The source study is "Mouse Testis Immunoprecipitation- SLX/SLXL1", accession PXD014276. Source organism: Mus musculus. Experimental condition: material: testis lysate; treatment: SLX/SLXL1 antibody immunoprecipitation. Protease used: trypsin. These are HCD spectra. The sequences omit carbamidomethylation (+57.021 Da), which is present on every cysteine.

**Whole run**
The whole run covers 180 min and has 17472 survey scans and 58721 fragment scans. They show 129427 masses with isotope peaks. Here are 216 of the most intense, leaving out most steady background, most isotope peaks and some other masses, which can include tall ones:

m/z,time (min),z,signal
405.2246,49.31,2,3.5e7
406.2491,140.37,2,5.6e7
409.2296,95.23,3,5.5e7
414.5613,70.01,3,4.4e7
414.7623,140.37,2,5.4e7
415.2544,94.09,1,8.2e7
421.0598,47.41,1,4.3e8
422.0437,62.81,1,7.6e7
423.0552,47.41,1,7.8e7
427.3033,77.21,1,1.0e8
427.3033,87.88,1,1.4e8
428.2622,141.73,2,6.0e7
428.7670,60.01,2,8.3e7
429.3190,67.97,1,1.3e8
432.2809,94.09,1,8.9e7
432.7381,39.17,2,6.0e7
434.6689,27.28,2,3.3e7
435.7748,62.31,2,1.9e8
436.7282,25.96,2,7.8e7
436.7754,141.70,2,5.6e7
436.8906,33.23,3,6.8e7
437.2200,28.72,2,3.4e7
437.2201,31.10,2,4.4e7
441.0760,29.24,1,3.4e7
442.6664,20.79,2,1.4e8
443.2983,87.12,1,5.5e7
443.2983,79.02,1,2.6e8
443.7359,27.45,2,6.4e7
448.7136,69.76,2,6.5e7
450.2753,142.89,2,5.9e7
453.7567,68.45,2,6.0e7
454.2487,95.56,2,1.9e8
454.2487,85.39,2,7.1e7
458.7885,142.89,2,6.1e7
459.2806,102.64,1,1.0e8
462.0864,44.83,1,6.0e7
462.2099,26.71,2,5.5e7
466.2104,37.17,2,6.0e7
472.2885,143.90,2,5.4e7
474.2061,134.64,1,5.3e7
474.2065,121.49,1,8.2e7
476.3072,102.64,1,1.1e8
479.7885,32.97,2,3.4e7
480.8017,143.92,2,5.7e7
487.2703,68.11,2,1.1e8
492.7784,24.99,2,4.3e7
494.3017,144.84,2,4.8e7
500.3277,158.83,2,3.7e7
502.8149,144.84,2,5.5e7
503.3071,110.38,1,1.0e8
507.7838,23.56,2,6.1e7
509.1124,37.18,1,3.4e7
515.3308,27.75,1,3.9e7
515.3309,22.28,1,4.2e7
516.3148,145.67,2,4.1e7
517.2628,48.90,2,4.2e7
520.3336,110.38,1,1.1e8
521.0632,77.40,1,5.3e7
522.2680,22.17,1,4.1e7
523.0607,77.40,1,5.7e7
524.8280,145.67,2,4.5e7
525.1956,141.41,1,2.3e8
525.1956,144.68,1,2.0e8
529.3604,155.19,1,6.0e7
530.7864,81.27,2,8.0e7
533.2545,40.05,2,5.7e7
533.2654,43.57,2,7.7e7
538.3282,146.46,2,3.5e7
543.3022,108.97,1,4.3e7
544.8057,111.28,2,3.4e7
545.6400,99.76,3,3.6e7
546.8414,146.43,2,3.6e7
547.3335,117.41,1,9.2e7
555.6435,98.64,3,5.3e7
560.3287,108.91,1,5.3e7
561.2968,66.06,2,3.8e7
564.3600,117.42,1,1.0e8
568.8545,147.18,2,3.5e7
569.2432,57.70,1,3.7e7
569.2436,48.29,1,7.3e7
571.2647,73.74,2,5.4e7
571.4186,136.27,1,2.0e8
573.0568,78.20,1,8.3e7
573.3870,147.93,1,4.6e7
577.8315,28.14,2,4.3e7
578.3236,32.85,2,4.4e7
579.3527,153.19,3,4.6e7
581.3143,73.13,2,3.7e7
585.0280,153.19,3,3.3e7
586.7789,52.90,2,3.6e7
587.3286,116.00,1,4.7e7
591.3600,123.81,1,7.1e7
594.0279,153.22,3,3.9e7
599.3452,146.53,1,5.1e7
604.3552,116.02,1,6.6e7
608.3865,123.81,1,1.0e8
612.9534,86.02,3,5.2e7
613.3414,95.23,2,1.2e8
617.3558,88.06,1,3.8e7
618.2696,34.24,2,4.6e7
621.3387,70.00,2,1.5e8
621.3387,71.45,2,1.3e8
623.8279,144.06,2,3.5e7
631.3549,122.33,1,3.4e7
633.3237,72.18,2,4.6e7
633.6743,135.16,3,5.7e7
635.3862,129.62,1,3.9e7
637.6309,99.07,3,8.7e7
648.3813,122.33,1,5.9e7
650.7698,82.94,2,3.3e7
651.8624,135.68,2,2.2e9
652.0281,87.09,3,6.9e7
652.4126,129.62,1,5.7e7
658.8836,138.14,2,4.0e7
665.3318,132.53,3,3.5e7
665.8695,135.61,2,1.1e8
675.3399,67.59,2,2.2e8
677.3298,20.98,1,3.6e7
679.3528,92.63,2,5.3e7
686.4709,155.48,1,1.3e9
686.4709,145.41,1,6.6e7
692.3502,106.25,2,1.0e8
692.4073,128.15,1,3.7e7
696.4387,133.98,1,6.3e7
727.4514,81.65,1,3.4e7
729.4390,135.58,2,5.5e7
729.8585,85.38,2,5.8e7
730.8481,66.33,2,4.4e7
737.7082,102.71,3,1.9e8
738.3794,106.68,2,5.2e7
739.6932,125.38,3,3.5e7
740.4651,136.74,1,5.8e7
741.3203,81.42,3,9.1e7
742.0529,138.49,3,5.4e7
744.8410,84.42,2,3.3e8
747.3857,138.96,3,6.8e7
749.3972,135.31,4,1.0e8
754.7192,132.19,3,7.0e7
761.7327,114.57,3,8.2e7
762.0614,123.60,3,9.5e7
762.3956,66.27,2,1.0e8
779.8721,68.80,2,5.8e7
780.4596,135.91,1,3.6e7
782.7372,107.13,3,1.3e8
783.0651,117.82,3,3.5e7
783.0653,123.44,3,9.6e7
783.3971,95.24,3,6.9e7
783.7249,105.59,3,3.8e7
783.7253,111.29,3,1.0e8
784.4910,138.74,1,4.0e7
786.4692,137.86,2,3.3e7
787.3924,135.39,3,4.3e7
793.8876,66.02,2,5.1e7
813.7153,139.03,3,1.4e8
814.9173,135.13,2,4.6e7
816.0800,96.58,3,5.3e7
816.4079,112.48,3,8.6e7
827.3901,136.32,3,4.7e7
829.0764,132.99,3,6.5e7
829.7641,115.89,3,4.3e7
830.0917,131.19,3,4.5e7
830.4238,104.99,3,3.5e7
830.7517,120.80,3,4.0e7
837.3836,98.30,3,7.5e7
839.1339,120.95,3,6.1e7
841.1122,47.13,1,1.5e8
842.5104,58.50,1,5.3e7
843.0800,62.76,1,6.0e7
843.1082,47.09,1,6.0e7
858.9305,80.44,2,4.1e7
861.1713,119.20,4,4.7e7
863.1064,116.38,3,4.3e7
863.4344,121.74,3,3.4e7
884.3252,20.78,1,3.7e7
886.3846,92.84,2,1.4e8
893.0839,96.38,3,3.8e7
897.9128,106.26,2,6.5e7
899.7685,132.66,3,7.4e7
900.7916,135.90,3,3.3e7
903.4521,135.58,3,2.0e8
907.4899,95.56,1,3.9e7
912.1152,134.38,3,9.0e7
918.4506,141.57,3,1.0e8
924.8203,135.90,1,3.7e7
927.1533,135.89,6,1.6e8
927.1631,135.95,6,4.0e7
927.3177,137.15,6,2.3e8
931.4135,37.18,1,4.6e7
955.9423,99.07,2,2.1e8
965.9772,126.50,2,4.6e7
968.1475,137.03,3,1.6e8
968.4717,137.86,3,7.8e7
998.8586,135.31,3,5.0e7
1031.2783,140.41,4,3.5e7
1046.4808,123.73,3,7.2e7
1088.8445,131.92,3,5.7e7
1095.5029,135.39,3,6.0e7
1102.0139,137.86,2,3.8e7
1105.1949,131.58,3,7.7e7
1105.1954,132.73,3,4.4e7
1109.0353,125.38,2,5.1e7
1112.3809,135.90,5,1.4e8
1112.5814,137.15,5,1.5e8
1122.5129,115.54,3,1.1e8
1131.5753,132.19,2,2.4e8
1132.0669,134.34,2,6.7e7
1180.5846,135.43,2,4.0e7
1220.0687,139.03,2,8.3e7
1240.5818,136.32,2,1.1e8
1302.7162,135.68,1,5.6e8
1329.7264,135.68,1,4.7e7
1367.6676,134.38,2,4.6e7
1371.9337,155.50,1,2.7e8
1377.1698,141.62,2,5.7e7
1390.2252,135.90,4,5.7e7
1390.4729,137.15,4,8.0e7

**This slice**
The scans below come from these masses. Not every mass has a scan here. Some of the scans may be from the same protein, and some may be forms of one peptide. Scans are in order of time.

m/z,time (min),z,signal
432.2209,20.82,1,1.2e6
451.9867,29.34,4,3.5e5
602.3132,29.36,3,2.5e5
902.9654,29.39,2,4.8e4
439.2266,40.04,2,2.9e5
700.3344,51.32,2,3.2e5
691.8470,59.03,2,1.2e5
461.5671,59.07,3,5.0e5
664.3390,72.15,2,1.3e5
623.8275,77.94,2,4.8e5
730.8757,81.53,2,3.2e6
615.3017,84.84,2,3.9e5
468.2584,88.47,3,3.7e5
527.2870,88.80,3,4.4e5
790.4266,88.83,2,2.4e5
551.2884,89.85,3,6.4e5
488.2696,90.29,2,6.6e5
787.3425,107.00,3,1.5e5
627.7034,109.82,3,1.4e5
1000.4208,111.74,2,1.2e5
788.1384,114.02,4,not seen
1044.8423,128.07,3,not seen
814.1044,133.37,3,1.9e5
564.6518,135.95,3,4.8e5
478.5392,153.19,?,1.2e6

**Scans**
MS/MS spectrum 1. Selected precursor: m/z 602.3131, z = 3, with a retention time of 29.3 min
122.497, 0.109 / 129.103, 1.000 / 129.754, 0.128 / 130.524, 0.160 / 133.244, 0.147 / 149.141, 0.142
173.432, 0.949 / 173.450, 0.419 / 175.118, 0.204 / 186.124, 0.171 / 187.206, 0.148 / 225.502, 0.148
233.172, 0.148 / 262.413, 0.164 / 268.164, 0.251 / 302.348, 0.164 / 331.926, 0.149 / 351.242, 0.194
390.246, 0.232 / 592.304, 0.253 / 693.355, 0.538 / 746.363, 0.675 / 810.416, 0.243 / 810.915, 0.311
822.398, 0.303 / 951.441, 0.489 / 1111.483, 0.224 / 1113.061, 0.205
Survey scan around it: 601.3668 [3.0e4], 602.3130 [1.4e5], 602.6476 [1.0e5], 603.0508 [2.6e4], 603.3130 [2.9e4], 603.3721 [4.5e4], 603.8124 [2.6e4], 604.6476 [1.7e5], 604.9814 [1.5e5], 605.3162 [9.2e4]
Proposed sequence: GKKPGIICEETSDSKR
Confidence in the match: very strong
Source protein: Leucine-rich repeat-containing protein 49 (Lrrc49, Q91YK0)
Fragment assignments:
y1: 175.118
b2: 186.124
internal PGI: 268.164
y3: 390.246
y5: 592.304
y6: 693.355
y13++: 746.363
y14++: 810.416
y14++ M+1: 810.915
y7: 822.398
y8: 951.441
y9: 1111.483

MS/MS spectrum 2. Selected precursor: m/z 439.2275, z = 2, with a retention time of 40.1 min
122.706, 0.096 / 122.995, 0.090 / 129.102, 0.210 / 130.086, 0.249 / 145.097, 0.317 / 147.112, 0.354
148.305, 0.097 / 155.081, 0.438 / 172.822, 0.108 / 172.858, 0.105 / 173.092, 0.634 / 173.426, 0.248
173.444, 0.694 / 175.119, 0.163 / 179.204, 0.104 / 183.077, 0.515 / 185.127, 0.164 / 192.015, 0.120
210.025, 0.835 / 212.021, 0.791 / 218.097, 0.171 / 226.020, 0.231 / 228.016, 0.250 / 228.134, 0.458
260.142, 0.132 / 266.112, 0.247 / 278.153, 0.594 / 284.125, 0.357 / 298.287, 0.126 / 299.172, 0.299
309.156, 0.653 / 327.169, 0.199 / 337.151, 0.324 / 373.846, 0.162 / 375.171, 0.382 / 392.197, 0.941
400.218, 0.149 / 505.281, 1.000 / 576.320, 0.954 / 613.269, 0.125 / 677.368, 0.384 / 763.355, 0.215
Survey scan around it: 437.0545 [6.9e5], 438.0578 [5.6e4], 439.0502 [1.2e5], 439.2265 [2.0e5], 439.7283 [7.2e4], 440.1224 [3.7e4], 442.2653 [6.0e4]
Proposed sequence: EATAINMK
Confidence in the match: very strong
Source protein: Leucine-rich repeat-containing protein 49 (Lrrc49, Q91YK0)
Fragment assignments:
y1-H2O: 129.102
y1-NH3: 130.086
y1: 147.112
a2: 173.092
b2-H2O: 183.077
internal AI: 185.127
internal IN: 228.134
y2-H2O: 260.142
y2: 278.153
b3-H2O: 284.125
internal AIN: 299.172
y3-NH3: 375.171
y3: 392.197
internal TAIN: 400.218
y4: 505.281
y5: 576.320
y6: 677.368

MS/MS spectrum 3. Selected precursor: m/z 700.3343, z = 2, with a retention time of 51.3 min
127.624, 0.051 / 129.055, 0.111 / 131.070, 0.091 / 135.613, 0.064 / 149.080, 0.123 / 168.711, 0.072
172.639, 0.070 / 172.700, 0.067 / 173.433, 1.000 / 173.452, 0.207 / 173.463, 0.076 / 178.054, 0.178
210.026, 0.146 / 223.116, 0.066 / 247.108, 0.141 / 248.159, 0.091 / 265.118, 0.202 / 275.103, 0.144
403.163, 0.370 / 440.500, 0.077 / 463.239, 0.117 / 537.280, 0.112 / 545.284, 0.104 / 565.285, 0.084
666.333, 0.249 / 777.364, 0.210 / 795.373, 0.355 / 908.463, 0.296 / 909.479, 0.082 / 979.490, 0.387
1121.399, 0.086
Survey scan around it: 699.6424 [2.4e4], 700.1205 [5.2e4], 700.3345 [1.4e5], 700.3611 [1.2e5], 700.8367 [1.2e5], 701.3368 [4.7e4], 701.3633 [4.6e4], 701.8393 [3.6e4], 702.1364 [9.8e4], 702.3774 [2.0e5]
Proposed sequence: EYQALETSETTK
Confidence in the match: very strong
Source protein: Asnsd1 upstream reading frame (Asdurf, A0A494BB10)
Fragment assignments:
y2: 248.159
a2: 265.118
b2-H2O: 275.103
b3-H2O: 403.163
y10-H2O++: 545.284
y5: 565.285
y6: 666.333
y7-H2O: 777.364
y7: 795.373
y8: 908.463
y9: 979.490

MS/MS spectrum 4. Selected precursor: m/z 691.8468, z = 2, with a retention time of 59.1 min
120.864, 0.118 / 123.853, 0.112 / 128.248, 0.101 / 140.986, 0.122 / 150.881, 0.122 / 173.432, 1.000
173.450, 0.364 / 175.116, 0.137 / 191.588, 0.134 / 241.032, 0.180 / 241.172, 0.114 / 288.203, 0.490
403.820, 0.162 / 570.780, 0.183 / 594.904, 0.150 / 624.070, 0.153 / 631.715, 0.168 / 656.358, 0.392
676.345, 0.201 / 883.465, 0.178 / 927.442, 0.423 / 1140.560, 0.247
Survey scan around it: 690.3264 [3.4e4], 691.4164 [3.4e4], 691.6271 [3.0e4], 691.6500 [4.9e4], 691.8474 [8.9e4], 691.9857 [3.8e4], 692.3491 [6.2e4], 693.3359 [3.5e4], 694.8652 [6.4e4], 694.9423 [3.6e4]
Proposed sequence: IENVNHLCDLR
Confidence in the match: very strong
Source protein: Leucine-rich repeat-containing protein 49 (Lrrc49, Q91YK0)
Fragment assignments:
y1: 175.116
y2: 288.203
y9++: 570.780
y5: 676.345
y7: 927.442
y9: 1140.560

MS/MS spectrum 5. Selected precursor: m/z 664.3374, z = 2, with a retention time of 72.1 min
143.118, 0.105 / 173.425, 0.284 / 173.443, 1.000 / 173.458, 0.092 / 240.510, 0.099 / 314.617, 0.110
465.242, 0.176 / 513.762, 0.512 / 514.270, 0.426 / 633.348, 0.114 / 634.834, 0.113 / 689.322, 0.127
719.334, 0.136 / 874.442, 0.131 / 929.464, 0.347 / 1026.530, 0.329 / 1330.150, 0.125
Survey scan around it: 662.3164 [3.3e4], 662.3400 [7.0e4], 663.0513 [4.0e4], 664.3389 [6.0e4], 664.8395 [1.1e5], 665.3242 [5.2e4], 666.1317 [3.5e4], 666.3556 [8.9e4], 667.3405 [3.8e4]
Proposed sequence: AVMPPLEQEASR
Confidence in the match: strong
Source protein: Sperm-associated antigen 17 (Spag17, Q5S003)
Fragment assignments:
a2: 143.118
y8++: 465.242
y9++: 513.762
y6: 719.334
y8: 929.464
y9: 1026.530

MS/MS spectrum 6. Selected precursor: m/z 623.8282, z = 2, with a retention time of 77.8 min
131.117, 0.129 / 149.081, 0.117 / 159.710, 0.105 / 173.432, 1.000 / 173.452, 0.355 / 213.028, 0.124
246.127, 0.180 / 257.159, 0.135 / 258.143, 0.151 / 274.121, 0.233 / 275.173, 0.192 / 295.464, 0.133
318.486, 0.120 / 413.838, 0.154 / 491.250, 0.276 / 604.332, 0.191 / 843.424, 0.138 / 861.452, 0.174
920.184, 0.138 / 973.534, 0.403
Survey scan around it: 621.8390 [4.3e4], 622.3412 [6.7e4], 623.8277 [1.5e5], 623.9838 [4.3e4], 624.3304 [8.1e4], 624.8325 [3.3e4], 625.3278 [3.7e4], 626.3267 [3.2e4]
Proposed sequence: LCLQQITDQK
Confidence in the match: strong
Source protein: Leucine-rich repeat-containing protein 49 (Lrrc49, Q91YK0)
Fragment assignments:
a2: 246.127
y2-NH3: 258.143
b2: 274.121
y2: 275.173
y4: 491.250
y5: 604.332
y7-NH3: 843.424
y8: 973.534

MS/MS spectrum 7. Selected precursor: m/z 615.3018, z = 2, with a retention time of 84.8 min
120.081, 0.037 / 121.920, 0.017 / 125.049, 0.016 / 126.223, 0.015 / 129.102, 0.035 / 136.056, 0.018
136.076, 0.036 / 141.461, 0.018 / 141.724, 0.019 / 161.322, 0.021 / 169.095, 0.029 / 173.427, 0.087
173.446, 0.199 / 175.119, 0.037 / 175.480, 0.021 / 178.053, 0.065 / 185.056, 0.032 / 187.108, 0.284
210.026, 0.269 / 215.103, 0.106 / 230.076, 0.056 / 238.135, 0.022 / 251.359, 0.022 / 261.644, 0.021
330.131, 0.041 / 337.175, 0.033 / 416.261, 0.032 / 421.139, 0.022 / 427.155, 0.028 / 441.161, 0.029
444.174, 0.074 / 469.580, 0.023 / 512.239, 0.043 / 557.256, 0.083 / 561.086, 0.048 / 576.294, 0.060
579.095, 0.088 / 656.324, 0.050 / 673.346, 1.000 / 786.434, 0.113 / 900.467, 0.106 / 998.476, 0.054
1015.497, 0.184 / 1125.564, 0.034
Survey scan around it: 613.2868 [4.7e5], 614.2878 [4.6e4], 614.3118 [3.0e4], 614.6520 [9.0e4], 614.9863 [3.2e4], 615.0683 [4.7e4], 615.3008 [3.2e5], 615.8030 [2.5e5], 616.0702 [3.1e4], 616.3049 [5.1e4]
Proposed sequence: DVDNLPCLQR
Confidence in the match: very strong
Source protein: Leucine-rich repeat-containing protein 49 (Lrrc49, Q91YK0)
Fragment assignments:
y1: 175.119
a2: 187.108
b2: 215.103
internal DN: 230.076
b3: 330.131
y5++: 337.175
y3: 416.261
b4: 444.174
b5: 557.256
y4: 576.294
y5-NH3: 656.324
y5: 673.346
y6: 786.434
y7: 900.467
y8-NH3: 998.476
y8: 1015.497

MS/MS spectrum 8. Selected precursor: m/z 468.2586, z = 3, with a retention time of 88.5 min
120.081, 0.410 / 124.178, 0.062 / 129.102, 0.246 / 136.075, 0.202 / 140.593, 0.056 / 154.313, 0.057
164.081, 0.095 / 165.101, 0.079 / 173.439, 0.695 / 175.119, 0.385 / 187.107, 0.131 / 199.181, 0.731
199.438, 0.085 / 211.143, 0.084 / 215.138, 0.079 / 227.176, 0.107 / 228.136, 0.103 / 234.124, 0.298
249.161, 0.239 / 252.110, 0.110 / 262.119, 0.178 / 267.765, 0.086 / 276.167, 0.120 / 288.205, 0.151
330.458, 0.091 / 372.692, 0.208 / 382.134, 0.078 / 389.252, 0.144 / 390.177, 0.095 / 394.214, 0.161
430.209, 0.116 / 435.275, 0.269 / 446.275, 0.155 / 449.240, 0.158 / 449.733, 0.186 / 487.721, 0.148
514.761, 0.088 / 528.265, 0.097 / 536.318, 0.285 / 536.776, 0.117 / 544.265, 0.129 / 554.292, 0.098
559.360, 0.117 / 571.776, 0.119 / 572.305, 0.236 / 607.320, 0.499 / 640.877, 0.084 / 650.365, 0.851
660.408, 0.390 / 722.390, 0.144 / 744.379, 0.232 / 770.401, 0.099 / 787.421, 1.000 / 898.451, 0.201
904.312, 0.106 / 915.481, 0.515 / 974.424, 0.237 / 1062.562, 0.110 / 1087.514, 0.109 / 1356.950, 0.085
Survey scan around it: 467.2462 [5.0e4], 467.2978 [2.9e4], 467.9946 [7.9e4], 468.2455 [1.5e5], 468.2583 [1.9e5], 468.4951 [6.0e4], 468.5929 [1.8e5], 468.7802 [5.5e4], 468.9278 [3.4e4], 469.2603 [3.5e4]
Proposed sequence: LLNFQHNFITR
Confidence in the match: very strong
Source protein: Leucine-rich repeat-containing protein 49 (Lrrc49, Q91YK0)
Fragment assignments:
imm F: 120.081
y1: 175.119
a2: 199.181
internal IT: 215.138
b2: 227.176
internal LN: 228.136
internal NF-CO: 234.124
internal HN: 252.110
internal NF: 262.119
y2: 276.167
y3: 389.252
internal NFQ: 390.177
y6++: 394.214
y7-H2O++: 449.240
y7-NH3++: 449.733
y4: 536.318
y5: 650.365
y6-NH3: 770.401
y6: 787.421
y7-NH3: 898.451
y7: 915.481
Another precursor seems to contribute: AGSLKDPLLDDHGDFIR (4+), giving y2 288.205, y3 435.275, b6 572.305, y5 607.320, y6 744.379, y9 1087.514

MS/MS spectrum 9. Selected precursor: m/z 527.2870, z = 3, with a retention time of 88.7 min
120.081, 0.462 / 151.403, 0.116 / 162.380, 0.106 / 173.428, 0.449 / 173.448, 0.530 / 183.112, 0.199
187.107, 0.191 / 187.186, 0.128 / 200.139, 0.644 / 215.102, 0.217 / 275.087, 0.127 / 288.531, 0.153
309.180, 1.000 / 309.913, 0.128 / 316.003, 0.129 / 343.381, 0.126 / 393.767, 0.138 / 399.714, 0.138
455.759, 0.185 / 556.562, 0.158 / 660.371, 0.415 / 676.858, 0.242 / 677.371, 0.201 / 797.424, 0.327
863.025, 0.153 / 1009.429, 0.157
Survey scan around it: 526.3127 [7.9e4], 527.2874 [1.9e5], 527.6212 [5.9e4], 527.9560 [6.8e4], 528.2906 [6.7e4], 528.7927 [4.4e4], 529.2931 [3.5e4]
Proposed sequence: NLDVLDLHGNQITK
Confidence in the match: strong
Source protein: Leucine-rich repeat-containing protein 49 (Lrrc49, Q91YK0)
Fragment assignments:
a2: 200.139
y8++: 455.759
y6: 660.371
y12++: 676.858
y7: 797.424

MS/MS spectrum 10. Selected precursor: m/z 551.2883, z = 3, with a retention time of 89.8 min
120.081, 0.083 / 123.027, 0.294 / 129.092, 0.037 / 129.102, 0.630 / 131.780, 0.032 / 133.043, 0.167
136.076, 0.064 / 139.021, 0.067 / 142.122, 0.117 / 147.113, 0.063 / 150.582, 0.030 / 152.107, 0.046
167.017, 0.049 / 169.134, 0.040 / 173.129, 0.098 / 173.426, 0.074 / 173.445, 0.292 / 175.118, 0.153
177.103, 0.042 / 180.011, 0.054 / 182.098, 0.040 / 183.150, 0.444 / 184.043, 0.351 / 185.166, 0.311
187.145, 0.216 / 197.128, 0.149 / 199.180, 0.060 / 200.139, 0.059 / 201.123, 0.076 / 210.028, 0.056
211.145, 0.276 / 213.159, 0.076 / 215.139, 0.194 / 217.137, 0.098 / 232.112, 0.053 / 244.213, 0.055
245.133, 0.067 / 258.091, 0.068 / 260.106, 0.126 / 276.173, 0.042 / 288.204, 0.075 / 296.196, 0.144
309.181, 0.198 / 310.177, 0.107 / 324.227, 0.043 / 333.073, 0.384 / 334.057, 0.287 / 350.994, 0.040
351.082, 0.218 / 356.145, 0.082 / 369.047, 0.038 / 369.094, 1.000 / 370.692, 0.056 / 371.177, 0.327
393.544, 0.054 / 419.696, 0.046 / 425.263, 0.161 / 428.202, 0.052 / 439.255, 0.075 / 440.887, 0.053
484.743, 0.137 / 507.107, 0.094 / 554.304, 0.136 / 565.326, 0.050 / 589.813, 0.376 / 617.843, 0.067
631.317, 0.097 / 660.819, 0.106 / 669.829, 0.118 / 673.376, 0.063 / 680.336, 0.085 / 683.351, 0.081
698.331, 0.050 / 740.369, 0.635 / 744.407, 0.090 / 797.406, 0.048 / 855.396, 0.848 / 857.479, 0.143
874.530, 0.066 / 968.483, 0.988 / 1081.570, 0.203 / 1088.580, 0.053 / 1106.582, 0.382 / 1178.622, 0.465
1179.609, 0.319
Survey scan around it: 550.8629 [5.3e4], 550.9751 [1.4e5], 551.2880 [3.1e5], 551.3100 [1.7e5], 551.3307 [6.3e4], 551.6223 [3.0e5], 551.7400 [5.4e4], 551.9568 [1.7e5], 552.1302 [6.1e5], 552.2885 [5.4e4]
Proposed sequence: LTVCPIIDGEEHLR
Confidence in the match: very strong
Source protein: Leucine-rich repeat-containing protein 49 (Lrrc49, Q91YK0)
Fragment assignments:
imm C(cam): 133.043
y1: 175.118
a2: 187.145
b2-H2O: 197.128
b2: 215.139
y2: 288.204
b3-H2O: 296.196
internal PII: 324.227
y6++: 370.692
internal CPI: 371.177
y3: 425.263
y7++: 428.202
internal PIID: 439.255
y8++: 484.743
y4: 554.304
y10++: 589.813
y11-H2O++: 660.819
y11++: 669.829
y5: 683.351
y6: 740.369
y7: 855.396
y8: 968.483
y9: 1081.570
y10: 1178.622

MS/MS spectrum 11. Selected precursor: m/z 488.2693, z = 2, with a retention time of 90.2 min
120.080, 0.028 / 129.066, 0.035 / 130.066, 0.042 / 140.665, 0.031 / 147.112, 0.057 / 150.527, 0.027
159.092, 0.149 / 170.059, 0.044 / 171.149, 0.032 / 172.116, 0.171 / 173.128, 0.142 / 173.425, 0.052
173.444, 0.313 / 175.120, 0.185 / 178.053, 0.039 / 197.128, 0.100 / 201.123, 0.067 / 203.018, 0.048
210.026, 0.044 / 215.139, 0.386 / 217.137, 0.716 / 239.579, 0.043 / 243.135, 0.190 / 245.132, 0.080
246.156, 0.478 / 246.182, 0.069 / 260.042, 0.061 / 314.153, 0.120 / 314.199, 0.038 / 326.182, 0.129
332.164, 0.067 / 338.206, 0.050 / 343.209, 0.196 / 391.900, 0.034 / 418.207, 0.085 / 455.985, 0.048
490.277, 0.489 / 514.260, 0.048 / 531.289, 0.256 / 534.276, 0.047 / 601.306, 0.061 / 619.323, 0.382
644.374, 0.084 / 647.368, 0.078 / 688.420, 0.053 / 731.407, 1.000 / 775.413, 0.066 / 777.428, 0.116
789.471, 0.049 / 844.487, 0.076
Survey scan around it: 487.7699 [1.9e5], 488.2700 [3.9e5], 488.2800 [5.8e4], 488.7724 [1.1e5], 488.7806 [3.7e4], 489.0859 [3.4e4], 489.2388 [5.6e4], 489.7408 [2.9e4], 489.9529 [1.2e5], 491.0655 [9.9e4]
Proposed sequence: MISILGDAR
Confidence in the match: very strong
Source protein: Leucine-rich repeat-containing protein 49 (Lrrc49, Q91YK0)
Fragment assignments:
internal IS-CO: 173.128
y1: 175.120
internal IS: 201.123
a2: 217.137
b2: 245.132
y2: 246.156
b3-H2O: 314.153
b3: 332.164
y4: 418.207
y5-NH3: 514.260
y5: 531.289
y6: 644.374
y7: 731.407
y8: 844.487

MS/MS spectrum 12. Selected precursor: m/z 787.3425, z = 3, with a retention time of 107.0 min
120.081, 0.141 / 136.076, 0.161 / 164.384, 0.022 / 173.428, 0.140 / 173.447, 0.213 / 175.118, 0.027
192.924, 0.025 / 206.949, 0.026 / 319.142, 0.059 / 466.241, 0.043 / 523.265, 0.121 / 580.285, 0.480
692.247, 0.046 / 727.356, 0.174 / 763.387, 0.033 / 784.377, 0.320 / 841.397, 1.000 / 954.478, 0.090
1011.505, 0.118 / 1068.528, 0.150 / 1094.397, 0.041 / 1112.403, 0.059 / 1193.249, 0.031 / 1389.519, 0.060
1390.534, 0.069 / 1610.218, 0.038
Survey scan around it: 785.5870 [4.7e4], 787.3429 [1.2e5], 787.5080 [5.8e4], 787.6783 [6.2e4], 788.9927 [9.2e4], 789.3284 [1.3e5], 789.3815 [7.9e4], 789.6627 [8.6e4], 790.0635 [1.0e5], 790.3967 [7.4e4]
Proposed sequence: no peptide assigned

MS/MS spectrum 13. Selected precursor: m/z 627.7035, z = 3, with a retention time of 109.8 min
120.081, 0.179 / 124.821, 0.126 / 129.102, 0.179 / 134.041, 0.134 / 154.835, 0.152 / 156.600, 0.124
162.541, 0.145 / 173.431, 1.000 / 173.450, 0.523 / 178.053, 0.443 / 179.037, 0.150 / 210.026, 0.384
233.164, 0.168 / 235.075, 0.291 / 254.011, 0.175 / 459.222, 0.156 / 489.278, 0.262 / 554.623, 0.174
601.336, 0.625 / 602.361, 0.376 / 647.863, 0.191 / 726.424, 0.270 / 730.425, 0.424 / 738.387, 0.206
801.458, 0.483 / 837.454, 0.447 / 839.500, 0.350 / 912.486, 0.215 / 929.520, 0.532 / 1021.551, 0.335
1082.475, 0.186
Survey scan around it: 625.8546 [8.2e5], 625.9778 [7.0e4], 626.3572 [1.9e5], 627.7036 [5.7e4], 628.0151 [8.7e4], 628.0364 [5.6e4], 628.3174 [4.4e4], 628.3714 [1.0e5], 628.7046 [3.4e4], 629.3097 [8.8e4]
Proposed sequence: LKQEINLLQAQLSNLR
Confidence in the match: strong
Source protein: Endosome-associated-trafficking regulator 1 (Entr1, A2AIW0)
Fragment assignments:
y4: 489.278
y5: 602.361
b6: 726.424
y6: 730.425
y7: 801.458
b7: 839.500
y8-NH3: 912.486
y8: 929.520

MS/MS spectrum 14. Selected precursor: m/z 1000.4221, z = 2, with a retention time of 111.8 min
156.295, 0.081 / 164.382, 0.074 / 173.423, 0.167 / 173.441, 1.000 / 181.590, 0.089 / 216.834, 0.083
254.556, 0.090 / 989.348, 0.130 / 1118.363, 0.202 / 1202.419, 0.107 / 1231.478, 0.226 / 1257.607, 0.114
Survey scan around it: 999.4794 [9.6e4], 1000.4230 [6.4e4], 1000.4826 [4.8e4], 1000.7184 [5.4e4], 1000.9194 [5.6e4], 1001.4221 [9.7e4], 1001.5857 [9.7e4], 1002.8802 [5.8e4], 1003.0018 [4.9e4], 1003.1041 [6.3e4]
Proposed sequence: DGPLGETVLECYNCGCR
Confidence in the match: weak
Source protein: Regulator of nonsense transcripts 1 (Upf1, Q9EPU0), if the peptide is right
Fragment assignments:
y7: 989.348
y8: 1118.363
y9: 1231.478

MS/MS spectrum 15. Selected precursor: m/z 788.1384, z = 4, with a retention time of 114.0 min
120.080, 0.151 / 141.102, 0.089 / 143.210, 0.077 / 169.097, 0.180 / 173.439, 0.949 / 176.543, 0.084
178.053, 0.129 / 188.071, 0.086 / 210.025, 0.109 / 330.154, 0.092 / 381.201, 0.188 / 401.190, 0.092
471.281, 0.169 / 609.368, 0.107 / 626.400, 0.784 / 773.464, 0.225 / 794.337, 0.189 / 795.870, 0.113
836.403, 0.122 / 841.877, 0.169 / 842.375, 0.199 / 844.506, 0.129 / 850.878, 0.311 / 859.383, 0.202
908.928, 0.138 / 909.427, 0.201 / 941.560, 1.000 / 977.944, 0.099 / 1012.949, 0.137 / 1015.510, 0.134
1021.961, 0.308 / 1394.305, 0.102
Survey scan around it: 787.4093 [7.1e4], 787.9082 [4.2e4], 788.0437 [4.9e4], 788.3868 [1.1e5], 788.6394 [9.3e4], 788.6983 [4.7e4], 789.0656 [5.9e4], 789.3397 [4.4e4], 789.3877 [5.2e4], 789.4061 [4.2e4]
Proposed sequence: QGCHSAGPNVSGDHISLVSSSMPAFPILQR
Confidence in the match: weak
Source protein: a variant or close relative of Leucine-rich repeat-containing protein 49 (Lrrc49, Q91YK0), if the peptide is right
Fragment assignments:
imm F: 120.080
internal PA-CO: 141.102
internal PA: 169.097
y8++: 471.281
y5-NH3: 609.368
y5: 626.400
y6: 773.464
b16-NH3++: 794.337
y7: 844.506
b17-NH3++: 850.878
b17++: 859.383
b18++: 908.928
b18++ M+1: 909.427
y8: 941.560

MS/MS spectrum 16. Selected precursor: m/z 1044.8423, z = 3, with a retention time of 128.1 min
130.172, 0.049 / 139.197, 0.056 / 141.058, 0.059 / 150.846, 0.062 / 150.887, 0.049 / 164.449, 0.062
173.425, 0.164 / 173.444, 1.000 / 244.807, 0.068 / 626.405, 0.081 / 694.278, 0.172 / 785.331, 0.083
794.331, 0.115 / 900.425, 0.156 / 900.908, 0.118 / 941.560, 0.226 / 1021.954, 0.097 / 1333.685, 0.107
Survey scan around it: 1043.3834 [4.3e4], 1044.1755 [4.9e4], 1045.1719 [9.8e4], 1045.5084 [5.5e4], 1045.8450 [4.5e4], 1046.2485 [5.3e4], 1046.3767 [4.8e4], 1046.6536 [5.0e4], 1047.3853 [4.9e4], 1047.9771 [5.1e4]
Proposed sequence: [Gln->pyro-Glu]-QGCHSAGPNVSGDHISLVSSSMPAFPILQR
Confidence in the match: weak
Source protein: a variant or close relative of Leucine-rich repeat-containing protein 49 (Lrrc49, Q91YK0), if the peptide is right
Fragment assignments:
y5: 626.405
b14++: 694.278
b16-H2O++: 785.331
b16++: 794.331
b18++: 900.425
y8: 941.560
b21-H2O++: 1021.954
y12: 1333.685

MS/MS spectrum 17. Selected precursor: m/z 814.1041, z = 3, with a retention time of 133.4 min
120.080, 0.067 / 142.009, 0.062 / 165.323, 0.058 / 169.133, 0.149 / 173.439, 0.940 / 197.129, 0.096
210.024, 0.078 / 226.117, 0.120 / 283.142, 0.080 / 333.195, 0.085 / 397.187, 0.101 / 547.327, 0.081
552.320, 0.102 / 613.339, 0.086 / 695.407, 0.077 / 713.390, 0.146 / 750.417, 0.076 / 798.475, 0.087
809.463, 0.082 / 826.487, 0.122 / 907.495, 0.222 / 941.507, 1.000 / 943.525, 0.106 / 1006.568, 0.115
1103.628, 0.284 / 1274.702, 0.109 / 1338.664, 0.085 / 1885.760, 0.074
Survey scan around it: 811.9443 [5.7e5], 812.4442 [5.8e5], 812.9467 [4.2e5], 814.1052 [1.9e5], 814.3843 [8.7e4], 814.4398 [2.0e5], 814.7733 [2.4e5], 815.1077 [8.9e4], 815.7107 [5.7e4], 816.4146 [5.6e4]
Proposed sequence: RVDQLTIDPQGNPVVNFTLWK
Confidence in the match: strong
Source protein: Leucine-rich repeat-containing protein 49 (Lrrc49, Q91YK0)
Fragment assignments:
b2-NH3++: 120.080
internal PV-CO: 169.133
internal PV: 197.129
internal PQG: 283.142
y2: 333.195
internal PQGN: 397.187
y4: 547.327
y9++: 552.320
b6: 713.390
y13++: 750.417
b7-NH3: 809.463
b7: 826.487
y7: 907.495
b8: 941.507
y8: 1006.568
y9: 1103.628
y11: 1274.702

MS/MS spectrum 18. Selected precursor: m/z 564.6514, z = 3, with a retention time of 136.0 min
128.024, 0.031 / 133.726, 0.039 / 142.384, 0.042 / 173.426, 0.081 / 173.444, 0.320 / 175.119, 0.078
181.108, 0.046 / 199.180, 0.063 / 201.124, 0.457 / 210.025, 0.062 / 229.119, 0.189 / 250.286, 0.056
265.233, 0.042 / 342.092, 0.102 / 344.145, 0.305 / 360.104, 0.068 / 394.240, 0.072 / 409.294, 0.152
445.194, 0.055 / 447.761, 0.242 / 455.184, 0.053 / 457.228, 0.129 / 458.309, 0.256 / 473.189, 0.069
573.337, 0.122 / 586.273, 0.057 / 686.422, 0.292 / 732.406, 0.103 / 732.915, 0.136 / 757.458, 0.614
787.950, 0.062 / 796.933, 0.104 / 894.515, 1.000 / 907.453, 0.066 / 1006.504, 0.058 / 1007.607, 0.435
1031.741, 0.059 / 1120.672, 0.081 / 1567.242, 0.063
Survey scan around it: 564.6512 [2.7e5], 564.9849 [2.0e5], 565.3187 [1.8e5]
Proposed sequence: VEDDLLIHALDLAVR
Confidence in the match: very strong
Source protein: Sperm-associated antigen 17 (Spag17, Q5S003)
Fragment assignments:
y1: 175.119
a2: 201.124
b2: 229.119
internal EDD-H2O: 342.092
b3: 344.145
internal EDD: 360.104
y8++: 447.761
internal DDLL: 457.228
y4: 458.309
internal EDDL: 473.189
y5: 573.337
y6: 686.422
y13++: 732.406
y13++ M+1: 732.915
y7: 757.458
y14++: 796.933
y8: 894.515
b9: 1006.504
y9: 1007.607
y10: 1120.672

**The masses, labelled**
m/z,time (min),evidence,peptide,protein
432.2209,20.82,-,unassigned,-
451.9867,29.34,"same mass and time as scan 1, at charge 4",GKKPGIICEETSDSKR,Lrrc49
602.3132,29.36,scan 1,GKKPGIICEETSDSKR,Lrrc49
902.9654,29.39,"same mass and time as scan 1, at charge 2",GKKPGIICEETSDSKR,Lrrc49
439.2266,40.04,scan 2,EATAINMK,Lrrc49
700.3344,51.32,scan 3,EYQALETSETTK,Asdurf
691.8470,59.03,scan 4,IENVNHLCDLR,Lrrc49
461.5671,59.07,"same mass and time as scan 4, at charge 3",IENVNHLCDLR,Lrrc49
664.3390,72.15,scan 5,AVMPPLEQEASR,Spag17
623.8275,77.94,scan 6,LCLQQITDQK,Lrrc49
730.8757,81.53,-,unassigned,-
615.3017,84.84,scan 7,DVDNLPCLQR,Lrrc49
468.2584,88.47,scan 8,LLNFQHNFITR,Lrrc49
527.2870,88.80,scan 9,NLDVLDLHGNQITK,Lrrc49
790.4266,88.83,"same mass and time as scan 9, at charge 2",NLDVLDLHGNQITK,Lrrc49
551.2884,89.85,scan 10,LTVCPIIDGEEHLR,Lrrc49
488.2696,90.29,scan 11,MISILGDAR,Lrrc49
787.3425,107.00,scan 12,unassigned,-
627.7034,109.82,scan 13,LKQEINLLQAQLSNLR,Entr1
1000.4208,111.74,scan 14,DGPLGETVLECYNCGCR (uncertain),"Upf1, if the peptide is right"
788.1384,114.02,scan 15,QGCHSAGPNVSGDHISLVSSSMPAFPILQR (uncertain),"a variant or close relative of Lrrc49, if the peptide is right"
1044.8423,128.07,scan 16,[Gln->pyro-Glu]-QGCHSAGPNVSGDHISLVSSSMPAFPILQR (uncertain),"a variant or close relative of Lrrc49, if the peptide is right"
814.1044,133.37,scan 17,RVDQLTIDPQGNPVVNFTLWK,Lrrc49
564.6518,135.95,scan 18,VEDDLLIHALDLAVR,Spag17
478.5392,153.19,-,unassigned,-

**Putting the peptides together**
- Scans 1, 2, 4, 6, 7, 8, 9, 10, 11 and 17: 10 peptides of Leucine-rich repeat-containing protein 49 (Lrrc49, Q91YK0). These scans cover residues 102-126, 179-203, 239-248, 492-512, 560-568, 580-595, 638-645 and 677-686 of its 686 residues. Scans 15 and 16 may belong here too.
- Scans 5 and 18: 2 peptides of Sperm-associated antigen 17 (Spag17, Q5S003). These scans cover residues 43-57 and 1295-1306 of its 2320 residues.